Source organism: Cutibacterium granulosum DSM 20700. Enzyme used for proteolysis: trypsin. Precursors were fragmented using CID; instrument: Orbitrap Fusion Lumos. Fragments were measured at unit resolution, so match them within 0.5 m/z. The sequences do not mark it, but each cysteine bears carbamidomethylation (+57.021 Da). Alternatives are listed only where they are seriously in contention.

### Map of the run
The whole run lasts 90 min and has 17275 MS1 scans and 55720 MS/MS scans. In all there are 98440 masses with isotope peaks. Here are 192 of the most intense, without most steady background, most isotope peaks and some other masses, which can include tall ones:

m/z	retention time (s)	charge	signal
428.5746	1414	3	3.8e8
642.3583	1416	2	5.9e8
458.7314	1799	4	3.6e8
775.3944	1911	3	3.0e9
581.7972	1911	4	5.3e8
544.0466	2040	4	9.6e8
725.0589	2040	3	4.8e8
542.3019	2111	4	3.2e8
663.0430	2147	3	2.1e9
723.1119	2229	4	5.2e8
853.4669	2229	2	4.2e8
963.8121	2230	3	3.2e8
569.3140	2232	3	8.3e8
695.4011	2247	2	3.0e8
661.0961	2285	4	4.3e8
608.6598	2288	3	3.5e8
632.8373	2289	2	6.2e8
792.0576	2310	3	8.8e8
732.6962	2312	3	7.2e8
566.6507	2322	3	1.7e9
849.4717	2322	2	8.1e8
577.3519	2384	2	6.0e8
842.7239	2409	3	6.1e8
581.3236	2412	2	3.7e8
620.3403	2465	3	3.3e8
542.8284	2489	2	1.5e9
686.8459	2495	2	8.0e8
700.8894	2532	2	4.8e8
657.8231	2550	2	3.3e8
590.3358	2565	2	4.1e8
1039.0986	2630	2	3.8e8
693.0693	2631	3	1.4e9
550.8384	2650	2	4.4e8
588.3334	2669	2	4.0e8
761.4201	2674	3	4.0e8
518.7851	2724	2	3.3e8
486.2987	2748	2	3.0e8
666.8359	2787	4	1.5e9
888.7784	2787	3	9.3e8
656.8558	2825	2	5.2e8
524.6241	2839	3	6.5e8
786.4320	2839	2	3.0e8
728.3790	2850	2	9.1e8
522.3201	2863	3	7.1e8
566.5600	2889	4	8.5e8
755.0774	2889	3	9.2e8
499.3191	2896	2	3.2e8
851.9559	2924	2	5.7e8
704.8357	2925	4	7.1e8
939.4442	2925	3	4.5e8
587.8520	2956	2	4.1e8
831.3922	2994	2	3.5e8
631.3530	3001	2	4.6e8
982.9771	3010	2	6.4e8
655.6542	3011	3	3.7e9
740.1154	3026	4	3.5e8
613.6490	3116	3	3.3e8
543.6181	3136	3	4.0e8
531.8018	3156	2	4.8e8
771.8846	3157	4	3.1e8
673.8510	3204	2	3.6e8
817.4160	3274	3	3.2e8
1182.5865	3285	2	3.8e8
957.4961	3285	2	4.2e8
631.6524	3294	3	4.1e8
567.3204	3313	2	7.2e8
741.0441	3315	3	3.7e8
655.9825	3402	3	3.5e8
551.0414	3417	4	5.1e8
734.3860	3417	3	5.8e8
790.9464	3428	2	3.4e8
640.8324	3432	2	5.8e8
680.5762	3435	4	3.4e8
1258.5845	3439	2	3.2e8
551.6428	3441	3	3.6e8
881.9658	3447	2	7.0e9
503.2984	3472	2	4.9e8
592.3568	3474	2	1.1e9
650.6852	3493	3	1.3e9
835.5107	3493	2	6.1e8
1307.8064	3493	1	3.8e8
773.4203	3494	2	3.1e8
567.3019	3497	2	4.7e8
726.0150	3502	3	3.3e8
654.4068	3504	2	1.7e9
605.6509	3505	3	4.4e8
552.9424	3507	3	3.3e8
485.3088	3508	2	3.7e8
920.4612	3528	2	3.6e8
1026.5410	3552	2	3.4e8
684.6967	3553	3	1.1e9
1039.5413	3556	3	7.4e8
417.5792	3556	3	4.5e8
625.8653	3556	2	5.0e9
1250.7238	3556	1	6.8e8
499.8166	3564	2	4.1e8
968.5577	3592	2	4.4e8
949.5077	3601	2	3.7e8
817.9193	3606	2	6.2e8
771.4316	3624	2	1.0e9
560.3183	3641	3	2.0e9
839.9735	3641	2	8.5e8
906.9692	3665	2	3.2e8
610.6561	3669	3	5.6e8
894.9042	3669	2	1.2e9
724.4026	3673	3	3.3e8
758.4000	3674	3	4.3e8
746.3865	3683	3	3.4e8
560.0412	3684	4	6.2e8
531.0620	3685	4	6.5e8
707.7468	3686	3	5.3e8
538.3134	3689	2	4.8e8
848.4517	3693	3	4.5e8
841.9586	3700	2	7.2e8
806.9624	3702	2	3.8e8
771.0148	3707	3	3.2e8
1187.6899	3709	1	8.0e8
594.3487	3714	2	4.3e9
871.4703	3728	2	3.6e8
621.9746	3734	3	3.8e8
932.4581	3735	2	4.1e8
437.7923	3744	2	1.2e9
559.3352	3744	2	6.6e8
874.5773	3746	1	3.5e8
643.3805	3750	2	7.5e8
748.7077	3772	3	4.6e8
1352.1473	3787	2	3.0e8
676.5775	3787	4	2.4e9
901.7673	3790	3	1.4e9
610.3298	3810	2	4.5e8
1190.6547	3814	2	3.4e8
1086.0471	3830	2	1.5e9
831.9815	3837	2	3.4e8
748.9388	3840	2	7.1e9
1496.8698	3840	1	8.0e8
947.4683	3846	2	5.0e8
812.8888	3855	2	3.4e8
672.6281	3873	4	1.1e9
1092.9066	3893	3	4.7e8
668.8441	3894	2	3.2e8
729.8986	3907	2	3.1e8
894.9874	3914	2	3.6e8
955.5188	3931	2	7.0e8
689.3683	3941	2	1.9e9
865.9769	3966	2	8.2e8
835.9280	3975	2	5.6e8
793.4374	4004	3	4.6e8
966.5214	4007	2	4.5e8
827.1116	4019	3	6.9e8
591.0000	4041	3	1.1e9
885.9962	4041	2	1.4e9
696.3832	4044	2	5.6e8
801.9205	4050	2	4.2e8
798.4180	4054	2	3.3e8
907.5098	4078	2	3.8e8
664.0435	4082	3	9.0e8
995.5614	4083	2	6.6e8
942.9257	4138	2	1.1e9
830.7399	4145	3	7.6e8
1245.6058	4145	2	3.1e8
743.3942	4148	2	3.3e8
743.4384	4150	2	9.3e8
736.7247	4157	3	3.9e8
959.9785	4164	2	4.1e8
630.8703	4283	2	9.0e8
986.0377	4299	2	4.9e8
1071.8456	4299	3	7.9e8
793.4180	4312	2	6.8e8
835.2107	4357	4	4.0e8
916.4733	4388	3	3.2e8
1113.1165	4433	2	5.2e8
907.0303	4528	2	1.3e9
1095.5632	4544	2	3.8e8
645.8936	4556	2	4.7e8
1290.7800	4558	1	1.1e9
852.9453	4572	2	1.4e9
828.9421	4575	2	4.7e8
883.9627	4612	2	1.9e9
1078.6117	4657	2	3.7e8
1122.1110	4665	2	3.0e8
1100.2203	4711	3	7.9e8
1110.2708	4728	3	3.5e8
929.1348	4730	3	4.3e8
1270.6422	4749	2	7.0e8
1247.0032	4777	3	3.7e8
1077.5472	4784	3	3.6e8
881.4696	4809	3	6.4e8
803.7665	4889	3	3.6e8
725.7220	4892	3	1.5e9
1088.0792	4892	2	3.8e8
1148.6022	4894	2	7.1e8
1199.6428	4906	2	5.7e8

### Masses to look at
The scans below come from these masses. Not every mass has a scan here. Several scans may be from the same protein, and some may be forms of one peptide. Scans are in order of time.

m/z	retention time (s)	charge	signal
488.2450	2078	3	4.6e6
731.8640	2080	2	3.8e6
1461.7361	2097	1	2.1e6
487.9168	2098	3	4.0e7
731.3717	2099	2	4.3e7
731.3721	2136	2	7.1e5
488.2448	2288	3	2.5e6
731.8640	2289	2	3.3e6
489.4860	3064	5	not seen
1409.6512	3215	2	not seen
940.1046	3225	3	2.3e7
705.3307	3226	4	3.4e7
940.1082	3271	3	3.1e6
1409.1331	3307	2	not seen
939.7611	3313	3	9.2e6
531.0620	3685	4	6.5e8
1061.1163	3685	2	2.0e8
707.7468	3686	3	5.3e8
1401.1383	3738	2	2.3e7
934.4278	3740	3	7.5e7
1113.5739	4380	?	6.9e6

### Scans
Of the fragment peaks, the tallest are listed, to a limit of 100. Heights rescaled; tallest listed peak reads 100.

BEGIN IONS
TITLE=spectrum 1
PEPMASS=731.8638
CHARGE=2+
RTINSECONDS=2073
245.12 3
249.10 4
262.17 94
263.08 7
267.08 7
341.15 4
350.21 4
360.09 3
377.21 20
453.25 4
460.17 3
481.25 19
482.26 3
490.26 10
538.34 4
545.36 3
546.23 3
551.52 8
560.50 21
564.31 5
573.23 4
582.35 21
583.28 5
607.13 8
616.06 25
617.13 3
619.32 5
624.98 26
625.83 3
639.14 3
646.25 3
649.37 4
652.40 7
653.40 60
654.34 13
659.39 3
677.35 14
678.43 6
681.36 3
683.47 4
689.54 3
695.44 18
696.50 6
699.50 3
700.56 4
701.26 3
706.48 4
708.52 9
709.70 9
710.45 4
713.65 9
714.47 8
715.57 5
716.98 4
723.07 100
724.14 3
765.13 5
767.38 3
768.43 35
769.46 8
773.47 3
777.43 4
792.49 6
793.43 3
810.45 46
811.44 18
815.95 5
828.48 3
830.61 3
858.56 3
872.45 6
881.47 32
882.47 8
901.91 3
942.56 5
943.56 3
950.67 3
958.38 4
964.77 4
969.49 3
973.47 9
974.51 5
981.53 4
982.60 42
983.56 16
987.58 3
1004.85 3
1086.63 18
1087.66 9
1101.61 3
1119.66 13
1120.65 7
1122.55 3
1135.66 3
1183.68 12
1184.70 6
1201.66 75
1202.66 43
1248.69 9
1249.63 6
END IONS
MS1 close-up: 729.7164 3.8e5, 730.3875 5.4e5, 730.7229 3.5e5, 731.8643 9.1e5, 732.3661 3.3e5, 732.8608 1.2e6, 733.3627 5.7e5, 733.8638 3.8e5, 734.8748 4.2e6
Candidate: TIEHTIDYLN[Deamidated]SR
Certainty: 99%
Protein: Pyruvate-flavodoxin oxidoreductase (L860_08700, A0A9X5R0A4)
Matched peaks:
- 262.17: y2
- 377.21: y3
- 453.25: a4
- 481.25: b4
- 482.26: b4 M+1
- 490.26: y4
- 551.52: y9-H2O(2+)
- 560.50: y9(2+)
- 564.31: b5-H2O
- 582.35: b5
- 583.28: b5 M+1
- 616.06: y10-H2O(2+)
- 624.98: y10(2+)
- 653.40: y5
- 654.34: y5 M+1
- 677.35: b6-H2O
- 678.43: b6-H2O M+1
- 695.44: b6
- 696.50: b6 M+1
- 723.07: prec-H2O(2+)
- 768.43: y6
- 769.46: y6 M+1
- 792.49: b7-H2O
- 793.43: b7-H2O M+1
- 810.45: b7
- 811.44: b7 M+1
- 881.47: y7
- 882.47: y7 M+1
- 973.47: b8
- 974.51: b8 M+1
- 982.60: y8
- 983.56: y8 M+1
- 1086.63: b9
- 1087.66: b9 M+1
- 1101.61: y9-H2O
- 1119.66: y9
- 1120.65: y9 M+1
- 1183.68: b10-H2O
- 1201.66: b10
- 1202.66: b10 M+1
- 1248.69: y10
- 1249.63: y10 M+1

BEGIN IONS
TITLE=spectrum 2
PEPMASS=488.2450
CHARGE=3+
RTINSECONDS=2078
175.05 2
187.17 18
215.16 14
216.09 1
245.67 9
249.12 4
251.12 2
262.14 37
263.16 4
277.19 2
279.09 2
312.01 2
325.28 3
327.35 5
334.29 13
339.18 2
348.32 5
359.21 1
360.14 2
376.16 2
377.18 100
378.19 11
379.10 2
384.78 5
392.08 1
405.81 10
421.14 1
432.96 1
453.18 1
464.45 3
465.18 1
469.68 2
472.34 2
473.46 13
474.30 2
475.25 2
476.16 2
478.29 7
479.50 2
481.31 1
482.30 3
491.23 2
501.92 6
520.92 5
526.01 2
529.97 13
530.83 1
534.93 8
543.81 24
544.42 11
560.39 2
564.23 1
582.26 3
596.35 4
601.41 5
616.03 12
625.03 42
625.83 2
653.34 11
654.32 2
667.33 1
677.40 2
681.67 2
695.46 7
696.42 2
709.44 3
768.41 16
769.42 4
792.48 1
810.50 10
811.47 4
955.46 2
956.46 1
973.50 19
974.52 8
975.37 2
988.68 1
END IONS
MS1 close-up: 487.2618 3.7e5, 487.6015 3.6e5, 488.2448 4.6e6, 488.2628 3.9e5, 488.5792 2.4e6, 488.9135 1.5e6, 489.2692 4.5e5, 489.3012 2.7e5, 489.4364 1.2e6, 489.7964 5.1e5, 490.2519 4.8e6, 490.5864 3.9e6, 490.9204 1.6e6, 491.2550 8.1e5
Same neutral mass as scan 1, at another charge and at about the same time. The peaks in common include scan 1's b6, b7, b8, y2, y3, y5, y6 and y10(2+).
Candidate: TIEHTIDYLN[Deamidated]SR
Certainty: 99%
Protein: Pyruvate-flavodoxin oxidoreductase (L860_08700, A0A9X5R0A4)
Matched peaks:
- 187.17: a2
- 215.16: b2
- 245.67: y4(2+)
- 262.14: y2
- 348.32: b6(2+)
- 377.18: y3
- 378.19: y3 M+1
- 384.78: y6(2+)
- 405.81: b7(2+)
- 478.29: b8-H2O(2+)
- 543.81: b9(2+)
- 582.26: b5
- 601.41: b10(2+)
- 616.03: y10-H2O(2+)
- 625.03: y10(2+)
- 653.34: y5
- 654.32: y5 M+1
- 695.46: b6
- 696.42: b6 M+1
- 768.41: y6
- 769.42: y6 M+1
- 810.50: b7
- 811.47: b7 M+1
- 955.46: b8-H2O
- 956.46: b8-H2O M+1
- 973.50: b8
- 974.52: b8 M+1

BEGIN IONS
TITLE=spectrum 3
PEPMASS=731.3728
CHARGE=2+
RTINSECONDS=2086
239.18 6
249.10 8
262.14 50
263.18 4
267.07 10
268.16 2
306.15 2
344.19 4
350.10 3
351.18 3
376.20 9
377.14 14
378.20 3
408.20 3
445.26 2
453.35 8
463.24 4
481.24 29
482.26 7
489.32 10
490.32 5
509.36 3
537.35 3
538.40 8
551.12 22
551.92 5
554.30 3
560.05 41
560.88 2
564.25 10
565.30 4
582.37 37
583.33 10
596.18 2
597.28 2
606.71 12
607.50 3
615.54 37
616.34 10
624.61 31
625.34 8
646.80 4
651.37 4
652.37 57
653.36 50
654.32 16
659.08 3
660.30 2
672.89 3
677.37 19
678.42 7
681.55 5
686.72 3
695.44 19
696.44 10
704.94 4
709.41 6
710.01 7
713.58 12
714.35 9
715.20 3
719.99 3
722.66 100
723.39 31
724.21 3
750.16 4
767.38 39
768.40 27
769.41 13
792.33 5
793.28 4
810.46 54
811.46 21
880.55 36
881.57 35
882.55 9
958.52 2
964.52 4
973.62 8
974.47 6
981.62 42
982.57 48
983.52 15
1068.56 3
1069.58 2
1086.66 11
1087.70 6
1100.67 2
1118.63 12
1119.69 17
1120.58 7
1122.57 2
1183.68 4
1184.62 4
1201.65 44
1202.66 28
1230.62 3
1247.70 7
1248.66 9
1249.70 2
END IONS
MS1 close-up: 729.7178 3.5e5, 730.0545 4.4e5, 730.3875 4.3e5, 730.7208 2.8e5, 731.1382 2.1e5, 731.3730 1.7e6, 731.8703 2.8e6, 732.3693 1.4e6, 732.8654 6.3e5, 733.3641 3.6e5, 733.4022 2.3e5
Relative to scan 1, this peptide measures about 0.98 Da lighter. The peaks in common include that scan's b5, b6, b7, b8, b9, y2, y9(2+) and y10(2+).
Candidate: TIEHTIDYLNSR
Certainty: 99%
Protein: Pyruvate-flavodoxin oxidoreductase (L860_08700, A0A9X5R0A4)
Matched peaks:
- 262.14: y2
- 344.19: b3
- 376.20: y3
- 453.35: a4
- 463.24: b4-H2O
- 481.24: b4
- 482.26: b4 M+1
- 489.32: y4
- 554.30: a5
- 560.05: y9(2+)
- 564.25: b5-H2O
- 565.30: b5-H2O M+1
- 582.37: b5
- 583.33: b5 M+1
- 624.61: y10(2+)
- 652.37: y5
- 677.37: b6-H2O
- 678.42: b6-H2O M+1
- 695.44: b6
- 696.44: b6 M+1
- 722.66: prec-H2O(2+)
- 767.38: y6
- 810.46: b7
- 811.46: b7 M+1
- 880.55: y7
- 964.52: y8-NH3
- 973.62: b8
- 981.62: y8
- 1068.56: b9-H2O
- 1069.58: b9-H2O M+1
- 1086.66: b9
- 1087.70: b9 M+1
- 1100.67: y9-H2O
- 1118.63: y9
- 1183.68: b10-NH3
- 1184.62: b10-NH3 M+1
- 1230.62: y10-NH3
- 1247.70: y10

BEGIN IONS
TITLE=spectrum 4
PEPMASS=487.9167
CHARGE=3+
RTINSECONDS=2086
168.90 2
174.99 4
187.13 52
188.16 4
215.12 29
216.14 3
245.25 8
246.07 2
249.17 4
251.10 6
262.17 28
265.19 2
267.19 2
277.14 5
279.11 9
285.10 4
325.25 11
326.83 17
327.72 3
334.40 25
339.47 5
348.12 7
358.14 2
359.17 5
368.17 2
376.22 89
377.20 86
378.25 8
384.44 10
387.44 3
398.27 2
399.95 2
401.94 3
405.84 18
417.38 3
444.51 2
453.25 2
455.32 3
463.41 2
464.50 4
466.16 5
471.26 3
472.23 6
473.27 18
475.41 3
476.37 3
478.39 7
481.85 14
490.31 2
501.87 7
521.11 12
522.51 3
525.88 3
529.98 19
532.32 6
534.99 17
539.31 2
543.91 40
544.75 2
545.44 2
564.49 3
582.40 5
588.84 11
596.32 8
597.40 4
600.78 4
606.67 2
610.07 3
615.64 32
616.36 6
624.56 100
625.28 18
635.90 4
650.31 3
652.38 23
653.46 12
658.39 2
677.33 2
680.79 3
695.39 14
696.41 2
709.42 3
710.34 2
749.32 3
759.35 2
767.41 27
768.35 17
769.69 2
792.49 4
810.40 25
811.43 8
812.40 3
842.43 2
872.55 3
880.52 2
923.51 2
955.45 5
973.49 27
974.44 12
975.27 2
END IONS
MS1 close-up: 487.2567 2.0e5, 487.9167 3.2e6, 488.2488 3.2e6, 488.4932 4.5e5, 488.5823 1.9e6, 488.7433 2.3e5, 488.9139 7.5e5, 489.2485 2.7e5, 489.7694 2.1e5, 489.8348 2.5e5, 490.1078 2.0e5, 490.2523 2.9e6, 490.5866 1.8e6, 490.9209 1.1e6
Same neutral mass as scan 3, at another charge and at about the same time. The peaks in common include scan 3's b7, b8, y2, y3, y5, y6, y7 and y10(2+).
Candidate: TIEHTIDYLNSR
Certainty: 99%
Protein: Pyruvate-flavodoxin oxidoreductase (L860_08700, A0A9X5R0A4)
Matched peaks:
- 187.13: a2
- 215.12: b2
- 262.17: y2
- 326.83: y5(2+)
- 376.22: y3
- 384.44: y6(2+)
- 405.84: b7(2+)
- 471.26: y4-H2O
- 534.99: b9-H2O(2+)
- 543.91: b9(2+)
- 582.40: b5
- 600.78: b10(2+)
- 624.56: y10(2+)
- 652.38: y5
- 653.46: y5 M+1
- 695.39: b6
- 696.41: b6 M+1
- 767.41: y6
- 768.35: y6 M+1
- 810.40: b7
- 811.43: b7 M+1
- 880.52: y7
- 973.49: b8
- 974.44: b8 M+1

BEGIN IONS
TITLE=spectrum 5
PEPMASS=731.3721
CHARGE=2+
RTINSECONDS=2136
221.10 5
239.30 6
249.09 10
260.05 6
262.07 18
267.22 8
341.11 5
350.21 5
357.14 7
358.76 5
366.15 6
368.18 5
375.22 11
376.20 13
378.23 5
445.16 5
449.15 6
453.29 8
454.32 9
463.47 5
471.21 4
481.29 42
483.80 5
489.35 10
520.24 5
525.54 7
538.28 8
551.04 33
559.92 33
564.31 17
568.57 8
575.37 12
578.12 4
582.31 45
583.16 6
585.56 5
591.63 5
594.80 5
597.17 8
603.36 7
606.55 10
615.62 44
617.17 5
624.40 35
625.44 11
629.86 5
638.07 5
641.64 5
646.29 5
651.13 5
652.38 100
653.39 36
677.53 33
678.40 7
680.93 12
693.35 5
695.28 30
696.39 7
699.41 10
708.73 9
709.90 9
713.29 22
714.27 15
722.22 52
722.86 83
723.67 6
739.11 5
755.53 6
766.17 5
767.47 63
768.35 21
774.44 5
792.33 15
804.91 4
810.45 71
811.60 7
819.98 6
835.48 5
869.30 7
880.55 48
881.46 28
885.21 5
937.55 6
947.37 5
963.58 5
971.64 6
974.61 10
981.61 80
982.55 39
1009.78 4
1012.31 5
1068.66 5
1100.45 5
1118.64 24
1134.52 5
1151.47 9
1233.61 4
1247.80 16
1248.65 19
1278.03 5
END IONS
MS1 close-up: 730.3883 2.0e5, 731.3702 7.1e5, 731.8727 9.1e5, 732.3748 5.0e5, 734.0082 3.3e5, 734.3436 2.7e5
The same neutral mass as scan 4, at another charge. Recurring here: that scan's b6, b7, y2, y3, y5, y6, y7 and y10(2+).
Candidate: TIEHTIDYLNSR
Certainty: 99%
Protein: Pyruvate-flavodoxin oxidoreductase (L860_08700, A0A9X5R0A4)
Matched peaks:
- 262.07: y2
- 375.22: y6-H2O(2+)
- 376.20: y3
- 453.29: a4
- 481.29: b4
- 489.35: y4
- 559.92: y9(2+)
- 564.31: b5-H2O
- 582.31: b5
- 583.16: b5 M+1
- 624.40: y10(2+)
- 652.38: y5
- 653.39: y5 M+1
- 680.93: y11(2+)
- 695.28: b6
- 696.39: b6 M+1
- 722.22: prec-H2O(2+)
- 767.47: y6
- 768.35: y6 M+1
- 810.45: b7
- 811.60: b7 M+1
- 880.55: y7
- 881.46: y7 M+1
- 963.58: y8-H2O
- 981.61: y8
- 982.55: y8 M+1
- 1068.66: b9-H2O
- 1118.64: y9
- 1247.80: y10

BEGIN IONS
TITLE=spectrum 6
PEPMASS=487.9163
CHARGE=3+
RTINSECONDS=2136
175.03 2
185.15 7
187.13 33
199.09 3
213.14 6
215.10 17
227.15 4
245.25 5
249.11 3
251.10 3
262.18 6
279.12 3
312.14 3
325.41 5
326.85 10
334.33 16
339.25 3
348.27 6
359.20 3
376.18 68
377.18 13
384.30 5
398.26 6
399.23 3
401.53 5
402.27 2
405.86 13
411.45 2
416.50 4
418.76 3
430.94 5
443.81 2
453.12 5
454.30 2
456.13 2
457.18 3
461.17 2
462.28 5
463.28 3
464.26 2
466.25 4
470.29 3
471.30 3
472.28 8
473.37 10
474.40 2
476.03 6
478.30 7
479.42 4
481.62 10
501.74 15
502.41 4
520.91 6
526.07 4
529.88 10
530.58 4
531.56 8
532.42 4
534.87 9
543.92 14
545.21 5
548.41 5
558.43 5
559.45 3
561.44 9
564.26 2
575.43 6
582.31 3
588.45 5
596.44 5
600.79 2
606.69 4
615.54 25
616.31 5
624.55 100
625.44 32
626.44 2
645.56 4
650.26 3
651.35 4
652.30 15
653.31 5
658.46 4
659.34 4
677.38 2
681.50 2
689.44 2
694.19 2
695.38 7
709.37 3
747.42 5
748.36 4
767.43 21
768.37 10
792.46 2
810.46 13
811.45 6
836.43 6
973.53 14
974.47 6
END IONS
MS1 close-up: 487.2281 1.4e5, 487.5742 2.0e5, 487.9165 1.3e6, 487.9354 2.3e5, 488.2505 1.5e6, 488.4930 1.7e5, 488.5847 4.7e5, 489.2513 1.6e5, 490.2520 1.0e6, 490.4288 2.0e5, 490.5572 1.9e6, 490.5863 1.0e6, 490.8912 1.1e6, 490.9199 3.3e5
The same precursor as scan 4. The peaks in common include scan 4's b8, b9(2+), y2, y3, y5, y5(2+), y6 and y10(2+).
Candidate: TIEHTIDYLNSR
Certainty: 99%
Protein: Pyruvate-flavodoxin oxidoreductase (L860_08700, A0A9X5R0A4)
Matched peaks:
- 187.13: a2
- 215.10: b2
- 262.18: y2
- 326.85: y5(2+)
- 376.18: y3
- 377.18: y3 M+1
- 405.86: b7(2+)
- 472.28: y4-NH3
- 534.87: b9-H2O(2+)
- 543.92: b9(2+)
- 564.26: b5-H2O
- 582.31: b5
- 615.54: y10-H2O(2+)
- 624.55: y10(2+)
- 652.30: y5
- 653.31: y5 M+1
- 695.38: b6
- 767.43: y6
- 768.37: y6 M+1
- 810.46: b7
- 811.45: b7 M+1
- 973.53: b8
- 974.47: b8 M+1

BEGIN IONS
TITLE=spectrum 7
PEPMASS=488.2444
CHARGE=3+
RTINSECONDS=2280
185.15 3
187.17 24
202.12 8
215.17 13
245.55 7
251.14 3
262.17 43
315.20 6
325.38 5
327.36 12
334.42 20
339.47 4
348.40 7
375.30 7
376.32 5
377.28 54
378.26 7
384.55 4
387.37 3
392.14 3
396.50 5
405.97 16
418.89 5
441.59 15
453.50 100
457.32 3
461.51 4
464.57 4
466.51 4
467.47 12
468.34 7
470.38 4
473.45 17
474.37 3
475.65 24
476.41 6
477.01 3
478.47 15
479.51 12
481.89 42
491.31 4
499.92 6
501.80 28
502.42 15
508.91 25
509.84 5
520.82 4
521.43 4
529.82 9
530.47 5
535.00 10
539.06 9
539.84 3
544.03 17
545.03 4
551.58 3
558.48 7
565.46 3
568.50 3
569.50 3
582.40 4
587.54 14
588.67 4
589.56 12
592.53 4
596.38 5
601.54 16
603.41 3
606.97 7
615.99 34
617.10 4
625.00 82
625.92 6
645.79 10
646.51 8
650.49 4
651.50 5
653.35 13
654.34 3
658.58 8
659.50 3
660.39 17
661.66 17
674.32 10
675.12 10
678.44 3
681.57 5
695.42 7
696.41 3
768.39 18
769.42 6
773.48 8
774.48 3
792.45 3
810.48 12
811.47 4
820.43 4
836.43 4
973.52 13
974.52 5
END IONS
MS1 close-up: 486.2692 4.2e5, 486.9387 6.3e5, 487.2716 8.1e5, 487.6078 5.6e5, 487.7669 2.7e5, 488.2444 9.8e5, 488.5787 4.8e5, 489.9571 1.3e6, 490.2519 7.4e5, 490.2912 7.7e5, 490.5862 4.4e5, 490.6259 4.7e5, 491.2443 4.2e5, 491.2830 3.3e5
The same neutral mass as scan 1, in a different charge state, but 3 min later. Recurring here: that scan's b6, b7, b8, y2, y3, y5, y6 and y10(2+).
Candidate: TIEHTIDYLN[Deamidated]SR
Certainty: 99%
Protein: Pyruvate-flavodoxin oxidoreductase (L860_08700, A0A9X5R0A4)
Matched peaks:
- 187.17: a2
- 215.17: b2
- 262.17: y2
- 327.36: y5(2+)
- 377.28: y3
- 378.26: y3 M+1
- 405.97: b7(2+)
- 441.59: y7(2+)
- 478.47: b8-H2O(2+)
- 535.00: b9-H2O(2+)
- 544.03: b9(2+)
- 582.40: b5
- 601.54: b10(2+)
- 615.99: y10-H2O(2+)
- 625.00: y10(2+)
- 653.35: y5
- 654.34: y5 M+1
- 695.42: b6
- 696.41: b6 M+1
- 768.39: y6
- 769.42: y6 M+1
- 792.45: b7-H2O
- 810.48: b7
- 811.47: b7 M+1
- 973.52: b8
- 974.52: b8 M+1

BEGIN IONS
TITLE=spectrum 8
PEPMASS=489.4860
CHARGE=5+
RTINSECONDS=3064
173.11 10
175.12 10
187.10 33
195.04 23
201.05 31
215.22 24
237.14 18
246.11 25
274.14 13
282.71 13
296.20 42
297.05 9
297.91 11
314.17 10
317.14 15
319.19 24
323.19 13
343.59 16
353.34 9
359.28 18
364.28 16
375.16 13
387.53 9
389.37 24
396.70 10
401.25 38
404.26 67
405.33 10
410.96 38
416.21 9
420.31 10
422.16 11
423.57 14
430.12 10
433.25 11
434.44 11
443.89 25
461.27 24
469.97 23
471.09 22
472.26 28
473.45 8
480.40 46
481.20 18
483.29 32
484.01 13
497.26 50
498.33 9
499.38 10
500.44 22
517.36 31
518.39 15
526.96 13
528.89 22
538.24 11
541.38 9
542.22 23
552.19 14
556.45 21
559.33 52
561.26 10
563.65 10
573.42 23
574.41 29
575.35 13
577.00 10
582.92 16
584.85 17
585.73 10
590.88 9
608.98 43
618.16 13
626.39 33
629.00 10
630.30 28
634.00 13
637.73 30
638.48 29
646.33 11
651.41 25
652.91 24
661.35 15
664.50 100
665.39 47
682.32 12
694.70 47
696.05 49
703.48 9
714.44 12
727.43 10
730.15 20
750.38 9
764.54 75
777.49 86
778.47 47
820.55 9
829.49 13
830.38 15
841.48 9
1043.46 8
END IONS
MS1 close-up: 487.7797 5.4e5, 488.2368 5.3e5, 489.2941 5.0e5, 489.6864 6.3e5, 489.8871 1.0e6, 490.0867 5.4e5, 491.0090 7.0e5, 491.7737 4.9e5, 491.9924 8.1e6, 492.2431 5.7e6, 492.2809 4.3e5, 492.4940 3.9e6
Candidate: GHKVGLVEVHLFRPFPAAEIVK
Certainty: 99%
Protein: Pyruvate-flavodoxin oxidoreductase (L860_08700, A0A9X5R0A4)
Matched peaks:
- 195.04: b2
- 246.11: y2
- 323.19: b3
- 359.28: y3
- 404.26: b4-H2O
- 405.33: b4-H2O M+1
- 410.96: b8(2+)
- 422.16: b4
- 461.27: b5-H2O
- 528.89: b10(2+)
- 559.33: y5
- 630.30: y6
- 637.73: y11(2+)
- 694.70: y12(2+)
- 696.05: b19(3+)
- 727.43: y7
- 820.55: b8

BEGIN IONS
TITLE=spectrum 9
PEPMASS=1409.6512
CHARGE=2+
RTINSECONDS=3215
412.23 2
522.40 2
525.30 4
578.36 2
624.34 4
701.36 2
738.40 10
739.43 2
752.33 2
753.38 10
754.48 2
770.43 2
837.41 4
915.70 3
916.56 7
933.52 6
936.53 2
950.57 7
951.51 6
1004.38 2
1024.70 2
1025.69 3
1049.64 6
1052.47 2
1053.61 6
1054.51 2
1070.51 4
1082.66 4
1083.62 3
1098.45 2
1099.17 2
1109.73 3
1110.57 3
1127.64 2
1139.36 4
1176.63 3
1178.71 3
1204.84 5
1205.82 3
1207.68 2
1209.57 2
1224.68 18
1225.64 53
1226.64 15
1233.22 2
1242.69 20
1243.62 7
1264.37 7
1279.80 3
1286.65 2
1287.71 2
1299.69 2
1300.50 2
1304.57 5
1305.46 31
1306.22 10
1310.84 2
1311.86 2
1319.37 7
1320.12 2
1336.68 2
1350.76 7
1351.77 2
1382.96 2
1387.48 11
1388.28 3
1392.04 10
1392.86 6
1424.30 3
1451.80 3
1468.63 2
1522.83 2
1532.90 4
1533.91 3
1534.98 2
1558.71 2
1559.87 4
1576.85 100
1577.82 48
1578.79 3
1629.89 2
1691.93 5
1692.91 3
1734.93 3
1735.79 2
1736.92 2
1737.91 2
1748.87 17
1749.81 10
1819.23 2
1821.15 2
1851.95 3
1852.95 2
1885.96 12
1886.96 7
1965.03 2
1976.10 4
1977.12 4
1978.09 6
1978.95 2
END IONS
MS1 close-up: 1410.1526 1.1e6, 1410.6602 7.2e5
Candidate: QYHLVEYHGDPEATEVLVCMGSGAR
Certainty: 99%
Protein: Pyruvate-flavodoxin oxidoreductase (L860_08700, A0A9X5R0A4)
Matched peaks:
- 412.23: b3-NH3
- 525.30: b4-NH3
- 578.36: y6
- 624.34: b5-NH3
- 738.40: y7
- 739.43: y7 M+1
- 753.38: b6-NH3
- 754.48: b6-NH3 M+1
- 770.43: b6
- 837.41: y8
- 916.56: b7-NH3
- 950.57: y9
- 1049.64: y10
- 1053.61: b8-NH3
- 1054.51: b8-NH3 M+1
- 1070.51: b8
- 1109.73: b9-H2O
- 1110.57: b9-NH3
- 1127.64: b9
- 1178.71: y11
- 1224.68: b10-H2O
- 1225.64: b10-NH3
- 1226.64: b10-NH3 M+1
- 1242.69: b10
- 1243.62: b10 M+1
- 1264.37: y23(2+)
- 1279.80: y12
- 1350.76: y13
- 1351.77: y13 M+1
- 1451.80: b12-NH3
- 1468.63: b12
- 1559.87: y15-NH3
- 1576.85: y15
- 1577.82: y15 M+1
- 1691.93: y16
- 1692.91: y16 M+1
- 1748.87: y17
- 1749.81: y17 M+1
- 1851.95: b16-NH3
- 1852.95: b16-NH3 M+1
- 1885.96: y18
- 1886.96: y18 M+1
- 1965.03: b17-NH3

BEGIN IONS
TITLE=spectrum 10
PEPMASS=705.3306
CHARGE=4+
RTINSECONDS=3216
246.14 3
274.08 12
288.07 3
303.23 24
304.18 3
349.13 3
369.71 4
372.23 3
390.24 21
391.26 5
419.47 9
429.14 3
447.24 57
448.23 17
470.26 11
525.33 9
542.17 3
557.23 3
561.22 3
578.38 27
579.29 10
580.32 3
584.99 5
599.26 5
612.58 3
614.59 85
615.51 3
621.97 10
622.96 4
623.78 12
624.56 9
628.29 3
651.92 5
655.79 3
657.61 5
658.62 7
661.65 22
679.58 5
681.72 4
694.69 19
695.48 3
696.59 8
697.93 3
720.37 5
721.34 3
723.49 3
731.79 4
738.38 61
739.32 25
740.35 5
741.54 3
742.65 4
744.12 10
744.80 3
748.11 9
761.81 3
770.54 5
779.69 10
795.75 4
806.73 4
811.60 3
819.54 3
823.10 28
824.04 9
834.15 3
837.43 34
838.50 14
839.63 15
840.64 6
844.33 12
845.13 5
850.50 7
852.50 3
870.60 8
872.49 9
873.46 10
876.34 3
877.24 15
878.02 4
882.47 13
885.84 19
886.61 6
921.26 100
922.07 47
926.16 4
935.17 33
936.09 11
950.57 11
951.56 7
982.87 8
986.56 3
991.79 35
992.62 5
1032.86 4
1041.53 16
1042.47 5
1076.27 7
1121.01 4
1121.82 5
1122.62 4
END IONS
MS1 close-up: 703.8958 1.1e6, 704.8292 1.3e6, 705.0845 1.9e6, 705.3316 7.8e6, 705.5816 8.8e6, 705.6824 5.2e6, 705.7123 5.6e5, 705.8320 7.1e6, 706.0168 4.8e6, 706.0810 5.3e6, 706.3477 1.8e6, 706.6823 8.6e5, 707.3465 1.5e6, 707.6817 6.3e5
The same neutral mass as scan 9, in a different charge state and at about the same time. The peaks in common include scan 9's y6, y7, y8 and y9.
Candidate: QYHLVEYHGDPEATEVLVCMGSGAR
Certainty: 99%
Protein: Pyruvate-flavodoxin oxidoreductase (L860_08700, A0A9X5R0A4)
Matched peaks:
- 246.14: y2
- 274.08: b2-H2O
- 303.23: y3
- 372.23: y4-H2O
- 390.24: y4
- 391.26: y4 M+1
- 419.47: y8(2+)
- 429.14: b3
- 447.24: y5
- 448.23: y5 M+1
- 525.33: b4-NH3 or y10(2+)
- 578.38: y6
- 579.29: y6 M+1
- 621.97: b10(2+)
- 694.69: b18(3+)
- 720.37: y7-H2O
- 738.38: y7
- 739.32: y7 M+1
- 837.43: y8
- 838.50: y8 M+1
- 839.63: b22(3+)
- 885.84: b15(2+)
- 935.17: b16(2+)
- 950.57: y9
- 951.56: y9 M+1
- 991.79: b17(2+)
- 1121.01: b19(2+)

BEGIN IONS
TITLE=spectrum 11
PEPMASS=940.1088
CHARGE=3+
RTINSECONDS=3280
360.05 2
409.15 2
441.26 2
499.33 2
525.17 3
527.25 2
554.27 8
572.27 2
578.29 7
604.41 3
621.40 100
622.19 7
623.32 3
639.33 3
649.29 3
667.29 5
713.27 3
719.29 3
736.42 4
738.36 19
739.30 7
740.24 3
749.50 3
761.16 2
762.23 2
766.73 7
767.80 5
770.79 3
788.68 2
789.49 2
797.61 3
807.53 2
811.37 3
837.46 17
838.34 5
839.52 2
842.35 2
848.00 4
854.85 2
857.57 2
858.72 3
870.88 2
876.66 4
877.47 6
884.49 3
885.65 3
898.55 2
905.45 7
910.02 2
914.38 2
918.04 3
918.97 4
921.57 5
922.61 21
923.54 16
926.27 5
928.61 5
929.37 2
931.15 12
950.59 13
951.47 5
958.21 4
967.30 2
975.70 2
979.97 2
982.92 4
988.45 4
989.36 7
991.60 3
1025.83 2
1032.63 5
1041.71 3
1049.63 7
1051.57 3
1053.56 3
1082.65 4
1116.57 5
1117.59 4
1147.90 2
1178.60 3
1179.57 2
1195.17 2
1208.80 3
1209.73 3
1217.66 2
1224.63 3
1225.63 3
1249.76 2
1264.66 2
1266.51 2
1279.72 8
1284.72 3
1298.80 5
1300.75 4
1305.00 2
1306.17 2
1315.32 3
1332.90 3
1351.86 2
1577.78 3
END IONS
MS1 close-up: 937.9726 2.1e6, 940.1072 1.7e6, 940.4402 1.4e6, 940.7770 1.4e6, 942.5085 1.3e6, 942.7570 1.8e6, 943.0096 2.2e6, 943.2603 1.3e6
Same neutral mass as scan 10, at another charge. Recurring here: scan 10's y6, y7, y8 and y9.
Candidate: QYHLVEYHGDPEATEVLVCMGSGAR
Certainty: 90%
Protein: Pyruvate-flavodoxin oxidoreductase (L860_08700, A0A9X5R0A4)
Matched peaks:
- 578.29: y6
- 621.40: b10(2+)
- 738.36: y7
- 739.30: y7 M+1
- 837.46: y8
- 838.34: y8 M+1
- 950.59: y9
- 951.47: y9 M+1
- 1049.63: y10
- 1053.56: b8-NH3
- 1178.60: y11
- 1179.57: y11 M+1
- 1224.63: b10-H2O
- 1279.72: y12

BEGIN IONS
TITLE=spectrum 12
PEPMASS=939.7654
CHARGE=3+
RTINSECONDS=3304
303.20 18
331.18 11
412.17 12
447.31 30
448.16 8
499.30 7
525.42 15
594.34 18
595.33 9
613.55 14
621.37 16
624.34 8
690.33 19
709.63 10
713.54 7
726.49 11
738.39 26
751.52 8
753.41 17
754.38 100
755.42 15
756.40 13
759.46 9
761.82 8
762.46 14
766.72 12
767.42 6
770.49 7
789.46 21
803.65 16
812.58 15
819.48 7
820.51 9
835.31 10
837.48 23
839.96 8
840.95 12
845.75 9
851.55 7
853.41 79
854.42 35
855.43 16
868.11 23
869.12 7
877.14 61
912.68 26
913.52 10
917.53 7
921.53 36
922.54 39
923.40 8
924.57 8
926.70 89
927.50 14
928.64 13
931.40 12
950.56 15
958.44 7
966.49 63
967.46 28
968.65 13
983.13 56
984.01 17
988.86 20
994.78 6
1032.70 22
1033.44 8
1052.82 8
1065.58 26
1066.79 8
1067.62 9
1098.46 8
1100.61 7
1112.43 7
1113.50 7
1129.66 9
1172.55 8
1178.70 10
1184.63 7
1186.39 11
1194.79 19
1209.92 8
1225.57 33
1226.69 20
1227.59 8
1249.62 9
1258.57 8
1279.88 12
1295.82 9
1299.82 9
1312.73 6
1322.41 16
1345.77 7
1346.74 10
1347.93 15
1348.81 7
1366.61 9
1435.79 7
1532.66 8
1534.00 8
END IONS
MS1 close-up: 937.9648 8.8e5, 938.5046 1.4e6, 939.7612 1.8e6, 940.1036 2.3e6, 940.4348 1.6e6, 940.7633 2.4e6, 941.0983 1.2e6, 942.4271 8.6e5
Candidate: [Gln->pyro-Glu]-QYHLVEYHGDPEATEVLVCM[Oxidation]GSGAR
Certainty: 90%
Protein: Pyruvate-flavodoxin oxidoreductase (L860_08700, A0A9X5R0A4)
Matched peaks:
- 303.20: y3
- 412.17: b3
- 447.31: y5
- 448.16: y5 M+1
- 525.42: b4
- 594.34: y6
- 595.33: y6 M+1
- 613.55: b10(2+)
- 624.34: b5
- 726.49: b12(2+)
- 753.41: b6
- 754.38: y7
- 755.42: y7 M+1
- 761.82: b13(2+)
- 812.58: b14(2+)
- 853.41: y8
- 868.11: b15-H2O(2+)
- 877.14: b15(2+)
- 917.53: b16-H2O(2+)
- 926.70: b16(2+)
- 966.49: y9
- 967.46: y9 M+1
- 983.13: b17(2+)
- 1032.70: b18(2+)
- 1065.58: y10
- 1112.43: b19(2+)
- 1186.39: b20(2+)
- 1194.79: y22-H2O(2+) or y11
- 1225.57: b10
- 1226.69: b10 M+1
- 1322.41: b24(2+)
- 1366.61: y13

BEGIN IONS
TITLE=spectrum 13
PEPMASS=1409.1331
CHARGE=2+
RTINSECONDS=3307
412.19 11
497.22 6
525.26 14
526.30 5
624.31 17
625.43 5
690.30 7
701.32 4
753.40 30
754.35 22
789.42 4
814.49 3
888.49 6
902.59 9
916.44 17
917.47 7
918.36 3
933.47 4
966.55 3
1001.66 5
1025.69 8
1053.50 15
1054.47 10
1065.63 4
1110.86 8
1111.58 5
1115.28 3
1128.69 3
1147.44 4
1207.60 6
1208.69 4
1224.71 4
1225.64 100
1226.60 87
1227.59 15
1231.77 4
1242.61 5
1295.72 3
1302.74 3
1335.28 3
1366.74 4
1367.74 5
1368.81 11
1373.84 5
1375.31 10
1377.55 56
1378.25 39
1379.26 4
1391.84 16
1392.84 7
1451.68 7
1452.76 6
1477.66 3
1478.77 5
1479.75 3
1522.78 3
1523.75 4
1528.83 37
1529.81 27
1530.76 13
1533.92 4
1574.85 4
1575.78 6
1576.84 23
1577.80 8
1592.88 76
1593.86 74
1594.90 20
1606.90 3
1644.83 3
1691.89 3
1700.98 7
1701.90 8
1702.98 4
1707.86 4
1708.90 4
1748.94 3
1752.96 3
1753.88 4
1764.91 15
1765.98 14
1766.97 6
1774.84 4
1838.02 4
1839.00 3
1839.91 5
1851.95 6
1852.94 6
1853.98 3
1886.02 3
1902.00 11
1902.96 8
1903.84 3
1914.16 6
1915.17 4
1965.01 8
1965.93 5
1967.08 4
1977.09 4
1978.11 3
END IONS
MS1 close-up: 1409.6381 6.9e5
Same neutral mass as scan 12, in a different charge state and at about the same time. Shared peaks include that scan's b4, b5, b6, b10, y7, y9, y10 and y13.
Candidate: [Gln->pyro-Glu]-QYHLVEYHGDPEATEVLVCM[Oxidation]GSGAR
Certainty: 99%
Protein: Pyruvate-flavodoxin oxidoreductase (L860_08700, A0A9X5R0A4)
Matched peaks:
- 412.19: b3
- 497.22: a4
- 525.26: b4
- 526.30: b4 M+1
- 624.31: b5
- 625.43: b5 M+1
- 753.40: b6
- 754.35: y7
- 888.49: a7
- 916.44: b7
- 917.47: b7 M+1
- 966.55: y9
- 1053.50: b8
- 1054.47: b8 M+1
- 1065.63: y10
- 1207.60: b10-H2O
- 1225.64: b10
- 1226.60: b10 M+1
- 1295.72: y12
- 1366.74: y13
- 1367.74: y13 M+1
- 1451.68: b12
- 1452.76: b12 M+1
- 1477.66: y14-H2O
- 1478.77: y14-NH3
- 1479.75: y14-NH3 M+1
- 1522.78: b13
- 1523.75: b13 M+1
- 1574.85: y15-H2O
- 1575.78: y15-NH3
- 1592.88: y15
- 1593.86: y15 M+1
- 1707.86: y16
- 1708.90: y16 M+1
- 1764.91: y17
- 1765.98: y17 M+1
- 1851.95: b16
- 1852.94: b16 M+1
- 1902.00: y18
- 1902.96: y18 M+1
- 1965.01: b17
- 1965.93: b17 M+1

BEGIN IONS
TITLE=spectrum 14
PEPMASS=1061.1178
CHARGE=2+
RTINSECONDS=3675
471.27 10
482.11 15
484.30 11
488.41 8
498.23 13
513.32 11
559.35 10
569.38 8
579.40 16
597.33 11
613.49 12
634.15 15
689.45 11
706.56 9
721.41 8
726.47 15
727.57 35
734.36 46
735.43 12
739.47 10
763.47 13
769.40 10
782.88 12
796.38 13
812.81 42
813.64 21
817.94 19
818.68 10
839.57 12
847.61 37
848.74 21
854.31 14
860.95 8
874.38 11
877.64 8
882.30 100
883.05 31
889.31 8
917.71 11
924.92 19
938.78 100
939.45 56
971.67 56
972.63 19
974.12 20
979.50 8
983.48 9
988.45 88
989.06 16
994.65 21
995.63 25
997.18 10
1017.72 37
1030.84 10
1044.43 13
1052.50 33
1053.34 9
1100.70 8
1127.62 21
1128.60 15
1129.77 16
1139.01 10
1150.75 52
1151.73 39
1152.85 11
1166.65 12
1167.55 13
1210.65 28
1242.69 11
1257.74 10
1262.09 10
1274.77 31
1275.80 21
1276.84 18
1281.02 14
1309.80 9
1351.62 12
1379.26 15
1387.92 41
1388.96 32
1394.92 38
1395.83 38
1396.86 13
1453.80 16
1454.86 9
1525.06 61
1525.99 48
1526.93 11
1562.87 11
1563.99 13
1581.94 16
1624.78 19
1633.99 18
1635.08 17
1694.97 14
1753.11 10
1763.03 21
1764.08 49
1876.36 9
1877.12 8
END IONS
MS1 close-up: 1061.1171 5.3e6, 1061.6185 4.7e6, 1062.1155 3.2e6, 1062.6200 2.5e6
Candidate: VGLVEVHLFRPFPAAEIVK
Certainty: 99%
Protein: Pyruvate-flavodoxin oxidoreductase (L860_08700, A0A9X5R0A4)
Matched peaks:
- 488.41: y4
- 559.35: y5
- 569.38: a6
- 579.40: b6-H2O
- 597.33: b6
- 613.49: y6-NH3
- 706.56: a7
- 727.57: y7
- 812.81: y14(2+)
- 847.61: b8
- 848.74: b8 M+1
- 882.30: b16(2+)
- 938.78: b17(2+)
- 971.67: y9
- 972.63: y9 M+1
- 988.45: b18(2+)
- 994.65: b9
- 1052.50: prec-H2O(2+)
- 1127.62: y10
- 1128.60: y10 M+1
- 1150.75: b10
- 1151.73: b10 M+1
- 1274.77: y11
- 1275.80: y11 M+1
- 1387.92: y12
- 1388.96: y12 M+1
- 1394.92: b12
- 1395.83: b12 M+1
- 1525.06: y13
- 1525.99: y13 M+1
- 1562.87: b14
- 1563.99: b14 M+1
- 1633.99: b15
- 1635.08: b15 M+1
- 1753.11: y15
- 1763.03: b16

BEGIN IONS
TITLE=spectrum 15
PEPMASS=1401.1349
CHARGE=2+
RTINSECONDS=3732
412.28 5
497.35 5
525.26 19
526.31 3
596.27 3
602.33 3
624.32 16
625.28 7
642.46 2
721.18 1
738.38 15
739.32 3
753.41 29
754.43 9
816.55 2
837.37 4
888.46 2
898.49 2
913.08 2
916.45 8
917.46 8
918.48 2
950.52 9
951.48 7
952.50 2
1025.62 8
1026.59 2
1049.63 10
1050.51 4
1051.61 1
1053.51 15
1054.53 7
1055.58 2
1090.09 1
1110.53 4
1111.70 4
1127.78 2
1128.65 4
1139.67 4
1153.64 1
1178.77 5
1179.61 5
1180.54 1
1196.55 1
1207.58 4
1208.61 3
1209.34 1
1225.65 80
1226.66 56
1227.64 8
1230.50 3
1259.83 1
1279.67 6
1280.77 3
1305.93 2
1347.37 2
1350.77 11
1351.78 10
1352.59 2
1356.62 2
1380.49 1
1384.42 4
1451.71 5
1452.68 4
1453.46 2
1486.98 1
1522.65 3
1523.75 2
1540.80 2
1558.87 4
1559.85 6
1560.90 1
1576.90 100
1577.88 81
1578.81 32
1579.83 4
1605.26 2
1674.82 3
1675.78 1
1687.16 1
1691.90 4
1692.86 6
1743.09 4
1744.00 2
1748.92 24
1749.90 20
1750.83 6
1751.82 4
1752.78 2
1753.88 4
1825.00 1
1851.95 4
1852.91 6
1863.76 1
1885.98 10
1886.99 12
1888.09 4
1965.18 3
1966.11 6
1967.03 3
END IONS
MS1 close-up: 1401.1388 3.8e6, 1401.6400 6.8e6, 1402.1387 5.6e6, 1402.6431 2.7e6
Relative to scan 13, the neutral mass is about 16.00 Da lighter. The peaks in common include that scan's b5, b6, b7, b8, b10, b12, b13 and b16. Moved by the same mass: scan 13's y7 to 738.38, y9 to 950.52, y10 to 1049.63, y12 to 1279.67, y13 to 1350.77.
Candidate: [Gln->pyro-Glu]-QYHLVEYHGDPEATEVLVCMGSGAR
Certainty: 99%
Protein: Pyruvate-flavodoxin oxidoreductase (L860_08700, A0A9X5R0A4)
Matched peaks:
- 412.28: b3
- 497.35: a4
- 525.26: b4
- 526.31: b4 M+1
- 624.32: b5
- 625.28: b5 M+1
- 738.38: y7
- 739.32: y7 M+1
- 753.41: b6
- 754.43: b6 M+1
- 837.37: y8
- 888.46: a7
- 898.49: b7-H2O
- 916.45: b7
- 950.52: y9
- 951.48: y9 M+1
- 1025.62: a8
- 1049.63: y10
- 1050.51: y10 M+1
- 1053.51: b8
- 1054.53: b8 M+1
- 1110.53: b9
- 1111.70: b9 M+1
- 1178.77: y11
- 1207.58: b10-H2O
- 1225.65: b10
- 1226.66: b10 M+1
- 1279.67: y12
- 1280.77: y12 M+1
- 1350.77: y13
- 1351.78: y13 M+1
- 1451.71: b12
- 1452.68: b12 M+1
- 1522.65: b13
- 1523.75: b13 M+1
- 1558.87: y15-H2O
- 1559.85: y15-NH3
- 1560.90: y15-NH3 M+1
- 1576.90: y15
- 1577.88: y15 M+1
- 1674.82: y16-NH3
- 1675.78: y16-NH3 M+1
- 1691.90: y16
- 1748.92: y17
- 1749.90: y17 M+1
- 1851.95: b16
- 1885.98: y18
- 1886.99: y18 M+1

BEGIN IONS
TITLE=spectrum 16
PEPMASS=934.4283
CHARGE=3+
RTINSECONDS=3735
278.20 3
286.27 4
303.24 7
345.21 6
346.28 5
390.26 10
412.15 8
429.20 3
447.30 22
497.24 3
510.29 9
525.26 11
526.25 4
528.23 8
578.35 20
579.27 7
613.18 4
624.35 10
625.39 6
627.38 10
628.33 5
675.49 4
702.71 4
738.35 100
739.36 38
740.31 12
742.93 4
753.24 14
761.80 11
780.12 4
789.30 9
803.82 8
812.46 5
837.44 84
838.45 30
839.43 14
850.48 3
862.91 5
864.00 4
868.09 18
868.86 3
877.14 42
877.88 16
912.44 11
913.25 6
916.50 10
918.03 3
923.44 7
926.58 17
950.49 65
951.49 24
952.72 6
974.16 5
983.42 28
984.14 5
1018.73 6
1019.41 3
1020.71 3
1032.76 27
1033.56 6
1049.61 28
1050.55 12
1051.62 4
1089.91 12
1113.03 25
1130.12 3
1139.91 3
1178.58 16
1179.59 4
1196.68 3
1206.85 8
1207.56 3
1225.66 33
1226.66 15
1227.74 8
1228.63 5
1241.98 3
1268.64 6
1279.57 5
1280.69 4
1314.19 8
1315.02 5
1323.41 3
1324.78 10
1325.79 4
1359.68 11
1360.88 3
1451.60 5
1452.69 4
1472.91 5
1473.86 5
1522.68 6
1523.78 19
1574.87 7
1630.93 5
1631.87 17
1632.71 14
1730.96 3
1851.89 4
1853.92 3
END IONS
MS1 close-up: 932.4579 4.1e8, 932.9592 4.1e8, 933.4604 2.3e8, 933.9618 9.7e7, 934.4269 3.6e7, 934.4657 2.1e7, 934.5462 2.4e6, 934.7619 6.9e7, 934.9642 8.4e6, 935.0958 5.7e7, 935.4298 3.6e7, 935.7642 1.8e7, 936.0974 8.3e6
Same neutral mass as scan 15, at another charge and at about the same time. The peaks in common include scan 15's b13, b16, y7, y8, y9, y10, y11 and y12.
Candidate: [Gln->pyro-Glu]-QYHLVEYHGDPEATEVLVCMGSGAR
Certainty: 99%
Protein: Pyruvate-flavodoxin oxidoreductase (L860_08700, A0A9X5R0A4)
Matched peaks:
- 286.27: y3-NH3
- 303.24: y3
- 390.26: y4
- 412.15: b3
- 429.20: y5-H2O
- 447.30: y5
- 525.26: b4
- 526.25: b4 M+1
- 578.35: y6
- 579.27: y6 M+1
- 624.35: b5
- 738.35: y7
- 739.36: y7 M+1
- 761.80: b13(2+)
- 789.30: y15(2+)
- 812.46: b14(2+)
- 837.44: y8
- 838.45: y8 M+1
- 868.09: b15-H2O(2+)
- 877.14: b15(2+)
- 916.50: b7
- 926.58: b16(2+)
- 950.49: y9
- 951.49: y9 M+1
- 983.42: b17(2+)
- 1032.76: b18(2+)
- 1049.61: y10
- 1050.55: y10 M+1
- 1089.91: y20(2+)
- 1178.58: y11
- 1179.59: y11 M+1
- 1207.56: b10-H2O
- 1225.66: b10
- 1226.66: b10 M+1
- 1279.57: y12
- 1280.69: y12 M+1
- 1314.19: b24(2+)
- 1451.60: b12
- 1452.69: b12 M+1
- 1522.68: b13
- 1851.89: b16

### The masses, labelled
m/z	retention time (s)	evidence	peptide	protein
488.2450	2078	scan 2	TIEHTIDYLN[Deamidated]SR	Pyruvate-flavodoxin oxidoreductase (A0A9X5R0A4)
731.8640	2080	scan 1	TIEHTIDYLN[Deamidated]SR	Pyruvate-flavodoxin oxidoreductase (A0A9X5R0A4)
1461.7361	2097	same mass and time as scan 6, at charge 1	TIEHTIDYLNSR	Pyruvate-flavodoxin oxidoreductase (A0A9X5R0A4)
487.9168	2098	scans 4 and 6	TIEHTIDYLNSR	Pyruvate-flavodoxin oxidoreductase (A0A9X5R0A4)
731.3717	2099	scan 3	TIEHTIDYLNSR	Pyruvate-flavodoxin oxidoreductase (A0A9X5R0A4)
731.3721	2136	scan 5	TIEHTIDYLNSR	Pyruvate-flavodoxin oxidoreductase (A0A9X5R0A4)
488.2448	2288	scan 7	TIEHTIDYLN[Deamidated]SR	Pyruvate-flavodoxin oxidoreductase (A0A9X5R0A4)
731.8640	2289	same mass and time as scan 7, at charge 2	TIEHTIDYLN[Deamidated]SR	Pyruvate-flavodoxin oxidoreductase (A0A9X5R0A4)
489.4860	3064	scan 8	GHKVGLVEVHLFRPFPAAEIVK	Pyruvate-flavodoxin oxidoreductase (A0A9X5R0A4)
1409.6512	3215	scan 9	QYHLVEYHGDPEATEVLVCMGSGAR	Pyruvate-flavodoxin oxidoreductase (A0A9X5R0A4)
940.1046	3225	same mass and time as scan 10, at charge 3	QYHLVEYHGDPEATEVLVCMGSGAR	Pyruvate-flavodoxin oxidoreductase (A0A9X5R0A4)
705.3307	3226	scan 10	QYHLVEYHGDPEATEVLVCMGSGAR	Pyruvate-flavodoxin oxidoreductase (A0A9X5R0A4)
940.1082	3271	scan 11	QYHLVEYHGDPEATEVLVCMGSGAR	Pyruvate-flavodoxin oxidoreductase (A0A9X5R0A4)
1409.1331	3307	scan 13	[Gln->pyro-Glu]-QYHLVEYHGDPEATEVLVCM[Oxidation]GSGAR	Pyruvate-flavodoxin oxidoreductase (A0A9X5R0A4)
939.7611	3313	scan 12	[Gln->pyro-Glu]-QYHLVEYHGDPEATEVLVCM[Oxidation]GSGAR	Pyruvate-flavodoxin oxidoreductase (A0A9X5R0A4)
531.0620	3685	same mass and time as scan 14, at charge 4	VGLVEVHLFRPFPAAEIVK	Pyruvate-flavodoxin oxidoreductase (A0A9X5R0A4)
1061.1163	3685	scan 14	VGLVEVHLFRPFPAAEIVK	Pyruvate-flavodoxin oxidoreductase (A0A9X5R0A4)
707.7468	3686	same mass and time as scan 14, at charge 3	VGLVEVHLFRPFPAAEIVK	Pyruvate-flavodoxin oxidoreductase (A0A9X5R0A4)
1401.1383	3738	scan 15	[Gln->pyro-Glu]-QYHLVEYHGDPEATEVLVCMGSGAR	Pyruvate-flavodoxin oxidoreductase (A0A9X5R0A4)
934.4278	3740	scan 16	[Gln->pyro-Glu]-QYHLVEYHGDPEATEVLVCMGSGAR	Pyruvate-flavodoxin oxidoreductase (A0A9X5R0A4)
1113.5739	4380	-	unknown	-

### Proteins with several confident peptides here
- Scans 1, 2, 3, 4, 5, 6, 7, 8, 9, 10, 11, 12, 13, 14, 15 and 16: 4 peptides of Pyruvate-flavodoxin oxidoreductase (L860_08700, A0A9X5R0A4). These scans cover residues 257-315 of its 1199 residues.